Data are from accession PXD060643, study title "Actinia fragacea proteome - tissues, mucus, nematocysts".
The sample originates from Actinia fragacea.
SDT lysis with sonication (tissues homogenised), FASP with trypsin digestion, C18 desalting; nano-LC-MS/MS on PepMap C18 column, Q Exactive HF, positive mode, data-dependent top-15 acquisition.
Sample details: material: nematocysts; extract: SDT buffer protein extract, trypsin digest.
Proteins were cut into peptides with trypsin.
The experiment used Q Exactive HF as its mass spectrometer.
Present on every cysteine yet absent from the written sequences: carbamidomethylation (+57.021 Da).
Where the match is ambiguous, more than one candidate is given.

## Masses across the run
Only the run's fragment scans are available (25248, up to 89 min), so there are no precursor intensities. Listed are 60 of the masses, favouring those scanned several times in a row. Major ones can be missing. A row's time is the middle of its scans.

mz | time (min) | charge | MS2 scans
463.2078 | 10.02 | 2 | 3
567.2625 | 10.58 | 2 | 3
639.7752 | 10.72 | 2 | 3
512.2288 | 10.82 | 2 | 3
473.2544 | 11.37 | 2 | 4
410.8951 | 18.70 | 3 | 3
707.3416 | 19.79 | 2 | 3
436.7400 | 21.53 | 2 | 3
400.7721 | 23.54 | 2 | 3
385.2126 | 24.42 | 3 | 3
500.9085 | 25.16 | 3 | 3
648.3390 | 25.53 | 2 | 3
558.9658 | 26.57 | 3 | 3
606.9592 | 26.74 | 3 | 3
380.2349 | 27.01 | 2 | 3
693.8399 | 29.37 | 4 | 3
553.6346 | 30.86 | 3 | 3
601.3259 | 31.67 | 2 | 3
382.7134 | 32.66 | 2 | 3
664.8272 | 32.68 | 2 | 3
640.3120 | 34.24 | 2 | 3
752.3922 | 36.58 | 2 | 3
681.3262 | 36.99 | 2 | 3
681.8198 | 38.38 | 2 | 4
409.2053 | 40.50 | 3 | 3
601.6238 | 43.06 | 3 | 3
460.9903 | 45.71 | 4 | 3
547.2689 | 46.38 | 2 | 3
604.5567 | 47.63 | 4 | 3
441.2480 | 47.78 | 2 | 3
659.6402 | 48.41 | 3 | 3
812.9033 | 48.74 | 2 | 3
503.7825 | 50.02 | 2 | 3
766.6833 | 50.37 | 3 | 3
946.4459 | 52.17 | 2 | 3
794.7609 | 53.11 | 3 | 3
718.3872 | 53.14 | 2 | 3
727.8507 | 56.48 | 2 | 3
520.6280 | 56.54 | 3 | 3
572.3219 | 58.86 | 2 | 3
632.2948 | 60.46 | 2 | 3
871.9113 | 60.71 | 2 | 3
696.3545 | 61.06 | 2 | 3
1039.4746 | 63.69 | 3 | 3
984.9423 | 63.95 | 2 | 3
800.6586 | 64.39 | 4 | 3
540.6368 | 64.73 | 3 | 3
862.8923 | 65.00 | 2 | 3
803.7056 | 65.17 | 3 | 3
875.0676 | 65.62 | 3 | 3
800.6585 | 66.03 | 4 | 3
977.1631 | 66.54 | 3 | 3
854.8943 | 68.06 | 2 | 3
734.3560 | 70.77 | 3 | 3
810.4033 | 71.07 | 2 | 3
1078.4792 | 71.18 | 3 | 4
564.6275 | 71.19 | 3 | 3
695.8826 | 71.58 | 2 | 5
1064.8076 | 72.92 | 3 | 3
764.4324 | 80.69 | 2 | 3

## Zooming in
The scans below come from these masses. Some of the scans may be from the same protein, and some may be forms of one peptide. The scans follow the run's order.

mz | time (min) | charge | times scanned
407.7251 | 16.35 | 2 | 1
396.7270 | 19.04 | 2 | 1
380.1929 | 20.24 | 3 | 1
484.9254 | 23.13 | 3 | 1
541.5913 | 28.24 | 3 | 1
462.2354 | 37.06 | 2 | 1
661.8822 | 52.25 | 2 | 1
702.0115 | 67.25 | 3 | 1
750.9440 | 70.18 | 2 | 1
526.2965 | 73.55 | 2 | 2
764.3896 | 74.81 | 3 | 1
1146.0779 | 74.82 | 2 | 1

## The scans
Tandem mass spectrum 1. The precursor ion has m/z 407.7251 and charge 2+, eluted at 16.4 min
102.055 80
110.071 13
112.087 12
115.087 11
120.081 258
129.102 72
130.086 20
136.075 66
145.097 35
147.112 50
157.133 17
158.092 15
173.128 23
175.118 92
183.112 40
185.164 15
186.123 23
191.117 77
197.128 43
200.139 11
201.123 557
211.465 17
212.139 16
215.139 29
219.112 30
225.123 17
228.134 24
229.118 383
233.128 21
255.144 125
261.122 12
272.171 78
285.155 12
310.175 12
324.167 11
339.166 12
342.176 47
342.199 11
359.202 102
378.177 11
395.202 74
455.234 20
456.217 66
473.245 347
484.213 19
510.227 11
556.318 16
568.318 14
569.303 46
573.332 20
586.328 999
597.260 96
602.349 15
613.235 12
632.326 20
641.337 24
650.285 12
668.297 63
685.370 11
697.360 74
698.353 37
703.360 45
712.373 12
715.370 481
Interpreted peaks: y(1) +R at 175.12; y(2) +P at 272.17; y(3) +S at 359.20; y(4) +N at 473.25; y(5) +L at 586.33; y(6) +E at 715.37; b(2) +VE at 229.12; b(3) +L at 342.20; y(1)-NH3 at 158.09; y(2)-NH3 at 255.14; y(3)-NH3 at 342.18; y(4)-H2O at 455.23; y(4)-NH3 at 456.22; y(5)-H2O at 568.32; y(5)-NH3 at 569.30; y(5)-NH3 2+ at 285.16; y(6)-H2O at 697.36; a(2) at 201.12; LN-CO internal at 200.14; LN internal at 228.13; Imm-E at 102.06; Imm-R-NH3 at 112.09
Proposed sequence: VELNSPR
Estimated probability: 99%

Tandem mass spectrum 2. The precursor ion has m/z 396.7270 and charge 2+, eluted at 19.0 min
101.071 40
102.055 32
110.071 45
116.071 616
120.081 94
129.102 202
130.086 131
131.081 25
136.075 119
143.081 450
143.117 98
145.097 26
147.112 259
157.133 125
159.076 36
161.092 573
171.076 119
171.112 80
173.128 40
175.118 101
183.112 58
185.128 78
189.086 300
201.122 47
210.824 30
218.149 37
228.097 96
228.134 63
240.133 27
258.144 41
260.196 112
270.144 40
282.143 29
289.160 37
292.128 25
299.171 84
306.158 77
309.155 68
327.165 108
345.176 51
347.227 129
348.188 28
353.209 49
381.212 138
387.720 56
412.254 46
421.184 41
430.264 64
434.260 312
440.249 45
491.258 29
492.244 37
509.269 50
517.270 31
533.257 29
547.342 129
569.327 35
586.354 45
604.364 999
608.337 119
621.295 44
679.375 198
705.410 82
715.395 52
Interpreted peaks: y(1) +K at 147.11; y(2) +L at 260.20; y(3) +S at 347.23; y(4) +S at 434.26; y(5) +L at 547.34; y(6) +G at 604.36; y(7) +T at 705.41; y(7) 2+ at 353.21; b(2) +ST at 189.09; b(6) at 533.26; y(1)-H2O at 129.10; y(1)-NH3 at 130.09; y(6)-H2O at 586.35; b(2)-H2O at 171.08; b(3)-H2O at 228.10; a(2) at 161.09; prec-H2O 2+ at 387.72; TG-CO internal at 131.08; GL-CO internal at 143.12; TG internal at 159.08; GL internal at 171.11; LS-CO internal at 173.13; LS-H2O internal at 183.11; LS internal at 201.12; GLS-H2O internal at 240.13; GLS internal at 258.14; GLSS internal at 345.18
Proposed sequence: STGLSSLK
Estimated probability: 99%

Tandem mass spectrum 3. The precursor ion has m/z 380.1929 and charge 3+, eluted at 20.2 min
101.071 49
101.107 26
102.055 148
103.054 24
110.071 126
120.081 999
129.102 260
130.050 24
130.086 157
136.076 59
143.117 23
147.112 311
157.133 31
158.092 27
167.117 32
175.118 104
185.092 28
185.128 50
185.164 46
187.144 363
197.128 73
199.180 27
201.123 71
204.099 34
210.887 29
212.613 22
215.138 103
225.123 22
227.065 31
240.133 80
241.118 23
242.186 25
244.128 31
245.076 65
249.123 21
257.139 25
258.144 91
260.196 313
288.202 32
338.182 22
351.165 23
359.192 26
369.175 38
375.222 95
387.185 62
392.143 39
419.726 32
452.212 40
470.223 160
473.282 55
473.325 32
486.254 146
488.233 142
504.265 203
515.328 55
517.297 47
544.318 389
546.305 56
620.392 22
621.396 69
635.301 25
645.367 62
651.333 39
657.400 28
Interpreted peaks: y(1) +K at 147.11; y(2) +I at 260.20; y(3) +D at 375.22; y(4) +E at 504.27; y(5) +F at 651.33; b(2) +KE at 258.14; b(3) +E at 387.19; b(4) +T at 488.23; b(5) +F at 635.30; y(1)-H2O at 129.10; y(1)-NH3 at 130.09; y(2)-H2O at 242.19; y(4)-H2O at 486.25; b(2)-H2O at 240.13; b(2)-NH3 at 241.12; b(3)-H2O at 369.18; b(3)-H2O 2+ at 185.09; b(4)-H2O at 470.22; a(1) at 101.11; a(3) at 359.19; ED-H2O internal at 227.07; ED internal at 245.08; TF internal at 249.12; FED internal at 392.14; Imm-E at 102.06; Imm-F at 120.08
Proposed sequence: KEETFEDIK
Estimated probability: 99%

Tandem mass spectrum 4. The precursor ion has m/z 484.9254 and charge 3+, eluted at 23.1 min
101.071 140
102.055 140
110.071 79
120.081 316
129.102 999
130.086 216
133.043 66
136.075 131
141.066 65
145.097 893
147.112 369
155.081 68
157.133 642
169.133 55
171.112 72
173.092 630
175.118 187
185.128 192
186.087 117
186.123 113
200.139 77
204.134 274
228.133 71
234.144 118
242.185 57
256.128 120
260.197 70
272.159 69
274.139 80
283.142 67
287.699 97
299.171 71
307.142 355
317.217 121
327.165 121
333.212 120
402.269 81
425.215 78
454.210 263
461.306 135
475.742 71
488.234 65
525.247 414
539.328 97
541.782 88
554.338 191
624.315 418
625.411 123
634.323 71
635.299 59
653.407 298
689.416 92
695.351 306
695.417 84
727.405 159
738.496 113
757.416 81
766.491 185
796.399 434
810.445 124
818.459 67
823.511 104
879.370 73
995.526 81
Relative to scan 3, this peptide measures about 314.20 Da heavier. Shared peaks include scan 3's b(4), b(5) and y(1). Moved by the same mass: scan 3's y(3) to 689.42 (y(6) here), y(4) to 818.46 (y(7) here).
Interpreted peaks: y(1) +K at 147.11; y(2) +S at 234.14; y(3) +V at 333.21; y(4) +K at 461.31; y(5) 2+ +I at 287.70; y(6) +D at 689.42; y(7) +E at 818.46; b(4) at 488.23; b(5) +F at 635.30; b(7) +ED at 879.37; y(1)-H2O at 129.10; y(1)-NH3 at 130.09; Imm-E at 102.06; Imm-F at 120.08
Proposed sequence: KEETFEDIKVSK
Estimated probability: 90%
Apparently also in the isolation window: ALGGASGQDGVHAALK/3 at m/z 484.59, with b(2) at 185.13; y(2) at 260.20; b(4) at 299.17; y(4) at 402.27; y(5) at 539.33; y(7) at 695.42; y(8) at 810.45; y(10) at 995.53

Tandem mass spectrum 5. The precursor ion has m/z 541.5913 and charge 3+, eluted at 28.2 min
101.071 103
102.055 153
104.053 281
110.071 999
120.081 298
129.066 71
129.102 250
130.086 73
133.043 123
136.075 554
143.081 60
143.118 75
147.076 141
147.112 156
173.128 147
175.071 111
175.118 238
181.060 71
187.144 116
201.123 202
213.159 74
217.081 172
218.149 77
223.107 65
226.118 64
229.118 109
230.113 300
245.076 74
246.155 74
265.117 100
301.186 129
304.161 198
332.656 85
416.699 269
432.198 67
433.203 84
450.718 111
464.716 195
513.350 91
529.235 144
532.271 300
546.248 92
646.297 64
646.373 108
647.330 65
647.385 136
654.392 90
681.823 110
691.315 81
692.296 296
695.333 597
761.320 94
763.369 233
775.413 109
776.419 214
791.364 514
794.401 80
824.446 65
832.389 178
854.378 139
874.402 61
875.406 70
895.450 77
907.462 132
Interpreted peaks: y(1) +R at 175.12; y(2) +E at 304.16; y(3) +E at 433.20; y(4) +V at 532.27; y(5) +Y at 695.33; y(6) +H at 832.39; y(6) 2+ at 416.70; b(2) +GA at 129.07; b(5) +RDE at 529.24; b(6) +Y at 692.30; b(7) +V at 791.36; b(8) 2+ +H at 464.72; b(9) 2+ +Y at 546.25; a(2) at 101.07; a(7) at 763.37; VE-CO internal at 201.12; DE-CO internal at 217.08; VE internal at 229.12; DE internal at 245.08; Imm-E at 102.06; Imm-H at 110.07; Imm-Y at 136.08
Proposed sequence: GARDEYVHYVEER
Estimated probability: 99%

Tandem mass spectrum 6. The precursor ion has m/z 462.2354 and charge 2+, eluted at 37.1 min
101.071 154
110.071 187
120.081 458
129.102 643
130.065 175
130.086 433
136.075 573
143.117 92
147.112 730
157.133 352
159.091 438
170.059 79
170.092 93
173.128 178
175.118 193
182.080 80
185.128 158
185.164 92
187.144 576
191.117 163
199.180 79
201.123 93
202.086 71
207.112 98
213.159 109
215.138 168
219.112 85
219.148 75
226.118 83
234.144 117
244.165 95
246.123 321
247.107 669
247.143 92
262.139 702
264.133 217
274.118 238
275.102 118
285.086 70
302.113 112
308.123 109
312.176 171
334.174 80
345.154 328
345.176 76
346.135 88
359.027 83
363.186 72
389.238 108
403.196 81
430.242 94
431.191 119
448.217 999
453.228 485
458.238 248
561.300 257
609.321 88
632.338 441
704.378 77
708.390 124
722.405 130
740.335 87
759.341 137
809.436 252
Interpreted peaks: y(1) +K at 147.11; y(2) +D at 262.14; y(3) +W at 448.22; y(4) +I at 561.30; y(5) +A at 632.34; y(1)-H2O at 129.10; y(1)-NH3 at 130.09; y(3)-NH3 at 431.19; b(2)-H2O at 274.12; b(2)-NH3 at 275.10; b(3)-H2O at 345.15; b(3)-NH3 at 346.14; b(4)-H2O at 458.24; b(6)-H2O at 759.34; a(1) at 101.07; a(2) at 264.13; prec-H2O 2+ at 453.23; AI-CO internal at 157.13; AI internal at 185.13; WD internal at 302.11; Imm-Y at 136.08; Imm-W at 159.09
Proposed sequence: QYAIWDK
Estimated probability: 99%

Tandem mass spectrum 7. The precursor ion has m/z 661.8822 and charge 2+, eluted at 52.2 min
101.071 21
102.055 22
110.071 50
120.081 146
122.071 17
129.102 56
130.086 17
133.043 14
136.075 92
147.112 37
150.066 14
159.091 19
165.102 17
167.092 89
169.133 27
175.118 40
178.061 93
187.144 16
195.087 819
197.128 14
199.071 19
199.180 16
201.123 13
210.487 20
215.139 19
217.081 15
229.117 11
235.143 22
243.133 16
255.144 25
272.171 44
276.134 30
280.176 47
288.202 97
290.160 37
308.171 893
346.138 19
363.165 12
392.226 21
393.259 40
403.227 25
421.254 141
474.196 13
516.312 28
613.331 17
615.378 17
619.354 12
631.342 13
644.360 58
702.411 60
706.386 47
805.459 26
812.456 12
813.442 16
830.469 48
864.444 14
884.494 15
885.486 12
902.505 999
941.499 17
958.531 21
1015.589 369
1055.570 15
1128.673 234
Interpreted peaks: y(1) +R at 175.12; y(2) +P at 272.17; y(5) +FTV at 619.35; y(6) +S at 706.39; y(7) +V at 805.46; y(7) 2+ at 403.23; y(8) +P at 902.51; y(9) +L at 1015.59; y(10) +I at 1128.67; b(2) +GH at 195.09; b(3) +I at 308.17; b(4) +L at 421.25; y(2)-NH3 at 255.14; y(8)-H2O at 884.49; y(8)-NH3 at 885.49; b(3)-H2O at 290.16; a(2) at 167.09; a(3) at 280.18; a(4) at 393.26; PV-CO internal at 169.13; PV internal at 197.13; TV internal at 201.12; PVSFTV internal at 631.34; Imm-H at 110.07; Imm-F at 120.08
Proposed sequence: GHILPVSFTVPR
Estimated probability: 99%

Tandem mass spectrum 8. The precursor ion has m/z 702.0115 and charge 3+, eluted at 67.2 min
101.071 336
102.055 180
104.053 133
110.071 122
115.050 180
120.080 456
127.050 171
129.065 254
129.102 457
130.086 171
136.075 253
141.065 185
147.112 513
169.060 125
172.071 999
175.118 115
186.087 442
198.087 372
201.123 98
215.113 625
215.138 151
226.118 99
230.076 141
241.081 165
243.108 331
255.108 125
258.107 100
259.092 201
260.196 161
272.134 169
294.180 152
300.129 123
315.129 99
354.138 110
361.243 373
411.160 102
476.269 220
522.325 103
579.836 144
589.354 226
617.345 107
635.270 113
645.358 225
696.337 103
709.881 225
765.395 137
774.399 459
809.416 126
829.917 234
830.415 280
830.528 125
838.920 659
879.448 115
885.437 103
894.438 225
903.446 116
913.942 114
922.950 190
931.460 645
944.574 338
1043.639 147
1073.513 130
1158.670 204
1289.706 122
Interpreted peaks: y(1) +K at 147.11; y(2) +L at 260.20; y(3) +T at 361.24; y(4) +D at 476.27; y(5) +L at 589.35; y(7) +KL at 830.53; y(8) +N at 944.57; y(9) +V at 1043.64; y(9) 2+ at 522.33; y(10) +D at 1158.67; y(10) 2+ at 579.84; y(11) +M at 1289.71; y(11) 2+ at 645.36; b(2) +GG at 115.05; b(3) +A at 186.09; y(1)-H2O at 129.10; y(1)-NH3 at 130.09; prec-NH3 3+ at 696.34; GQE internal at 315.13; Imm-Q at 101.07; Imm-E at 102.06; Imm-M at 104.05
Proposed sequence: GGAAGQEEDMDVNKLLDTLK
Estimated probability: 98%

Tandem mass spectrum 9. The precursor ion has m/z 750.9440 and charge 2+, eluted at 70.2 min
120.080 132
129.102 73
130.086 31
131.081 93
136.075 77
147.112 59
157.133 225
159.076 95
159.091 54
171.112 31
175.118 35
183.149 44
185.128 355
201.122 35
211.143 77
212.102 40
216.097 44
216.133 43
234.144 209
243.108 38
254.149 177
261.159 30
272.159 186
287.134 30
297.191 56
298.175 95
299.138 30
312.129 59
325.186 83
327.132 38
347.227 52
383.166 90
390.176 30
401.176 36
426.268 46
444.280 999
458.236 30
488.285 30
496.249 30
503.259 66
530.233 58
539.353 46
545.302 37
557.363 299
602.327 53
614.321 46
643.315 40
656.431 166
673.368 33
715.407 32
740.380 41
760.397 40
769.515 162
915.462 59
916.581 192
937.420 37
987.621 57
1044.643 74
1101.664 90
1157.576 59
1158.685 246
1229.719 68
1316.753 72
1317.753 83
Interpreted peaks: y(1) +K at 147.11; y(2) +S at 234.14; y(3) +L at 347.23; y(4) +P at 444.28; y(5) +L at 557.36; y(6) +V at 656.43; y(7) +L at 769.52; y(8) +F at 916.58; y(9) +A at 987.62; y(10) +G at 1044.64; y(11) +G at 1101.66; y(12) +G at 1158.69; y(13) +A at 1229.72; y(14) +S at 1316.75; b(2) +LA at 185.13; b(3) +S at 272.16; y(1)-H2O at 129.10; y(1)-NH3 at 130.09; y(2)-H2O at 216.13; y(4)-H2O at 426.27; y(5)-H2O at 539.35; b(3)-H2O at 254.15; b(4)-H2O at 325.19; b(7)-H2O at 496.25; a(2) at 157.13; AS-CO internal at 131.08; AS internal at 159.08; LP-CO internal at 183.15; LS internal at 201.12; LP internal at 211.14; SAG internal at 216.10; AGGG internal at 243.11; FL internal at 261.16; ASAG internal at 287.13; PLS internal at 298.18; Imm-F at 120.08; y(14) M+1 at 1317.75
Proposed sequence: LASAGGGAFLVLPLSK
Estimated probability: 99%

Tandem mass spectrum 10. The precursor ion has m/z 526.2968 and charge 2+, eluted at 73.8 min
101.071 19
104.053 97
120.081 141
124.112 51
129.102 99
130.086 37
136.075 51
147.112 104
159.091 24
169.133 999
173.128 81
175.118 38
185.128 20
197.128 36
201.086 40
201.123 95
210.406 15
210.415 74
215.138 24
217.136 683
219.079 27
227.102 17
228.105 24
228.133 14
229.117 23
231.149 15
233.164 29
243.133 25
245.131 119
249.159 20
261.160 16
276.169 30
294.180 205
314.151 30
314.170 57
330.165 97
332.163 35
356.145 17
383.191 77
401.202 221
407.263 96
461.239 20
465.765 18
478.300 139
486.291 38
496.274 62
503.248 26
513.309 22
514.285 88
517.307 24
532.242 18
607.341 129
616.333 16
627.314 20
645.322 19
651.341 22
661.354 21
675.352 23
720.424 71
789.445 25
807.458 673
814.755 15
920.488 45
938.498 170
Interpreted peaks: y(1) +K at 147.11; y(2) +F at 294.18; y(3) +L at 407.26; y(4) +A at 478.30; y(5) +E at 607.34; y(6) +L at 720.42; y(7) +S at 807.46; y(8) +M at 938.50; b(2) +LM at 245.13; b(3) +S at 332.16; b(6) +LEA at 645.32; y(1)-H2O at 129.10; y(1)-NH3 at 130.09; y(2)-H2O at 276.17; y(7)-H2O at 789.45; y(8)-H2O at 920.49; y(8)-NH3 2+ at 461.24; b(3)-H2O at 314.15; b(6)-H2O at 627.31; a(2) at 217.14; SL-CO internal at 173.13; AL internal at 185.13; EA internal at 201.09; SL internal at 201.12; LE-CO internal at 215.14; MS internal at 219.08; LF-CO internal at 233.16; LE internal at 243.13; LF internal at 261.16; LEA internal at 314.17; SLE internal at 330.17; SLEA internal at 401.20; Imm-M at 104.05; Imm-F at 120.08
Proposed sequence: LMSLEALFK
Estimated probability: 99%

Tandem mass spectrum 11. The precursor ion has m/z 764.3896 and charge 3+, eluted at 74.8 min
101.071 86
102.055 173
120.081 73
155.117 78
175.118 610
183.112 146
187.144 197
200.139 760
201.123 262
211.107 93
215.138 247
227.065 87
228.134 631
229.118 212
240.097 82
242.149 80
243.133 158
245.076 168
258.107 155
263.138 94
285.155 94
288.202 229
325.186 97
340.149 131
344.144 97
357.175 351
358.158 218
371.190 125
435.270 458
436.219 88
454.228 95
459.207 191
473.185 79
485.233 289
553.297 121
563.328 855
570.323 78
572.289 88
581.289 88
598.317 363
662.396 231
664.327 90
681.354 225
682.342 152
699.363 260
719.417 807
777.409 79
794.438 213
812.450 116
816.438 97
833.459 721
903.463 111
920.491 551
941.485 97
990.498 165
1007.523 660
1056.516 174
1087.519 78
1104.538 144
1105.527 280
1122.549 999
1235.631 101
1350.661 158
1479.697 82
Interpreted peaks: y(1) +R at 175.12; y(2) +I at 288.20; y(3) +F at 435.27; y(4) +Q at 563.33; y(5) +V at 662.40; y(6) +G at 719.42; y(7) +N at 833.46; y(8) +S at 920.49; y(9) +S at 1007.52; y(10) +D at 1122.55; y(11) +I at 1235.63; y(12) +D at 1350.66; y(13) +E at 1479.70; b(2) +NL at 228.13; b(3) +E at 357.18; b(4) +Q at 485.23; b(5) +L at 598.32; b(6) +T at 699.36; b(7) +L at 812.45; b(8) +E at 941.49; b(9) +D at 1056.52; y(7)-NH3 at 816.44; y(8)-NH3 at 903.46; y(9)-NH3 at 990.50; y(10)-H2O at 1104.54; y(10)-NH3 at 1105.53; b(2)-NH3 at 211.11; b(3)-NH3 at 340.15; b(5)-NH3 at 581.29; b(6)-H2O at 681.35; b(6)-NH3 at 682.34; b(7)-H2O at 794.44; a(2) at 200.14; a(5) at 570.32; LT-CO internal at 187.14; DI-CO internal at 201.12; LT internal at 215.14; ED-H2O internal at 227.07; DI internal at 229.12; EQ-H2O internal at 240.10; QL internal at 242.15; LE internal at 243.13; ED internal at 245.08; EQ internal at 258.11; GVQ internal at 285.16; DID internal at 344.14; LED internal at 358.16; LEQ internal at 371.19; TLED internal at 459.21; EDID internal at 473.19; Imm-Q at 101.07; Imm-E at 102.06; Imm-F at 120.08
Proposed sequence: NLEQLTLEDIDSSNGVQFIR
Estimated probability: 99%

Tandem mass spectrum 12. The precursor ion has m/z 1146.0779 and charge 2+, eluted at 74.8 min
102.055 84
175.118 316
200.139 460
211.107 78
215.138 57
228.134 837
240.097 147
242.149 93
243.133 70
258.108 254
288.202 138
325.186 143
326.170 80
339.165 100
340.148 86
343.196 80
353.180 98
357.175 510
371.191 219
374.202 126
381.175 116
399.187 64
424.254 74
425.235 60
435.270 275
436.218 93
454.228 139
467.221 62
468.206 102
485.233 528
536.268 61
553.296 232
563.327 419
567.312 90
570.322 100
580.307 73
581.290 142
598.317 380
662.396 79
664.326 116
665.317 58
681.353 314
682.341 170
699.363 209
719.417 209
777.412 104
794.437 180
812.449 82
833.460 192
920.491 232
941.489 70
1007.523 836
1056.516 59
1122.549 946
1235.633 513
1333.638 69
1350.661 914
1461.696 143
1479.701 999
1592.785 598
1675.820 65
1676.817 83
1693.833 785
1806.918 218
The same neutral mass as scan 11, at another charge and at about the same time. The peaks in common include that scan's y(6), y(7), y(8), y(9), y(10), y(11), y(12) and y(13).
Interpreted peaks: y(1) +R at 175.12; y(2) +I at 288.20; y(3) +F at 435.27; y(4) +Q at 563.33; y(5) +V at 662.40; y(6) +G at 719.42; y(7) +N at 833.46; y(8) +S at 920.49; y(9) +S at 1007.52; y(10) +D at 1122.55; y(11) +I at 1235.63; y(12) +D at 1350.66; y(13) +E at 1479.70; y(14) +L at 1592.79; y(15) +T at 1693.83; y(16) +L at 1806.92; b(2) +NL at 228.13; b(3) +E at 357.18; b(4) +Q at 485.23; b(5) +L at 598.32; b(6) +T at 699.36; b(7) +L at 812.45; b(8) +E at 941.49; b(9) +D at 1056.52; y(12)-NH3 at 1333.64; y(13)-H2O at 1461.70; y(15)-H2O at 1675.82; y(15)-NH3 at 1676.82; b(2)-NH3 at 211.11; b(3)-H2O at 339.17; b(3)-NH3 at 340.15; b(4)-H2O at 467.22; b(4)-NH3 at 468.21; b(5)-H2O at 580.31; b(5)-NH3 at 581.29; b(6)-H2O at 681.35; b(6)-NH3 at 682.34; b(7)-H2O at 794.44; a(2) at 200.14; a(5) at 570.32; LT internal at 215.14; EQ-H2O internal at 240.10; QL internal at 242.15; LE internal at 243.13; EQ internal at 258.11; QLT-H2O internal at 325.19; QLT internal at 343.20; LEQ-H2O internal at 353.18; LEQ internal at 371.19; Imm-E at 102.06
Proposed sequence: NLEQLTLEDIDSSNGVQFIR
Estimated probability: 99%

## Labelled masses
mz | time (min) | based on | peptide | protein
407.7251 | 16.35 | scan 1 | VELNSPR | Coronin (A0A6P8HXL0)
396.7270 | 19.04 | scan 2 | STGLSSLK | Coronin (A0A6P8HXL0)
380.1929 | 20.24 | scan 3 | KEETFEDIK | Coronin (A0A6P8HXL0)
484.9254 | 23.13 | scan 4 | KEETFEDIKVSK | Coronin (A0A6P8HXL0)
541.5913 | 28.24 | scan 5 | GARDEYVHYVEER | Pyruvate kinase (A0A6P8I9C5)
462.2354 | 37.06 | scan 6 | QYAIWDK | Coronin (A0A6P8HXL0)
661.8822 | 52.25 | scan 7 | GHILPVSFTVPR | Coronin (A0A6P8HXL0)
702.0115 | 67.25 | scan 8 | GGAAGQEEDMDVNKLLDTLK | Coronin (A0A6P8HXL0)
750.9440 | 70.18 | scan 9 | LASAGGGAFLVLPLSK | Coronin (A0A6P8HXL0)
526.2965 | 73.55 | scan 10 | LMSLEALFK | Coronin (A0A6P8HXL0)
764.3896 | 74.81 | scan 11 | NLEQLTLEDIDSSNGVQFIR | Coronin (A0A6P8HXL0)
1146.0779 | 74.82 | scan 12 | NLEQLTLEDIDSSNGVQFIR | Coronin (A0A6P8HXL0)

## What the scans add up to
- Scans 1, 2, 3, 4, 6, 7, 8, 9, 10, 11 and 12: 10 peptides of Coronin (LOC116293970, A0A6P8HXL0, Actinia tenebrosa). These scans cover residues 20-31, 50-65, 69-75, 243-269, 339-350, 385-393, 405-412 and 422-441 of its 484 residues.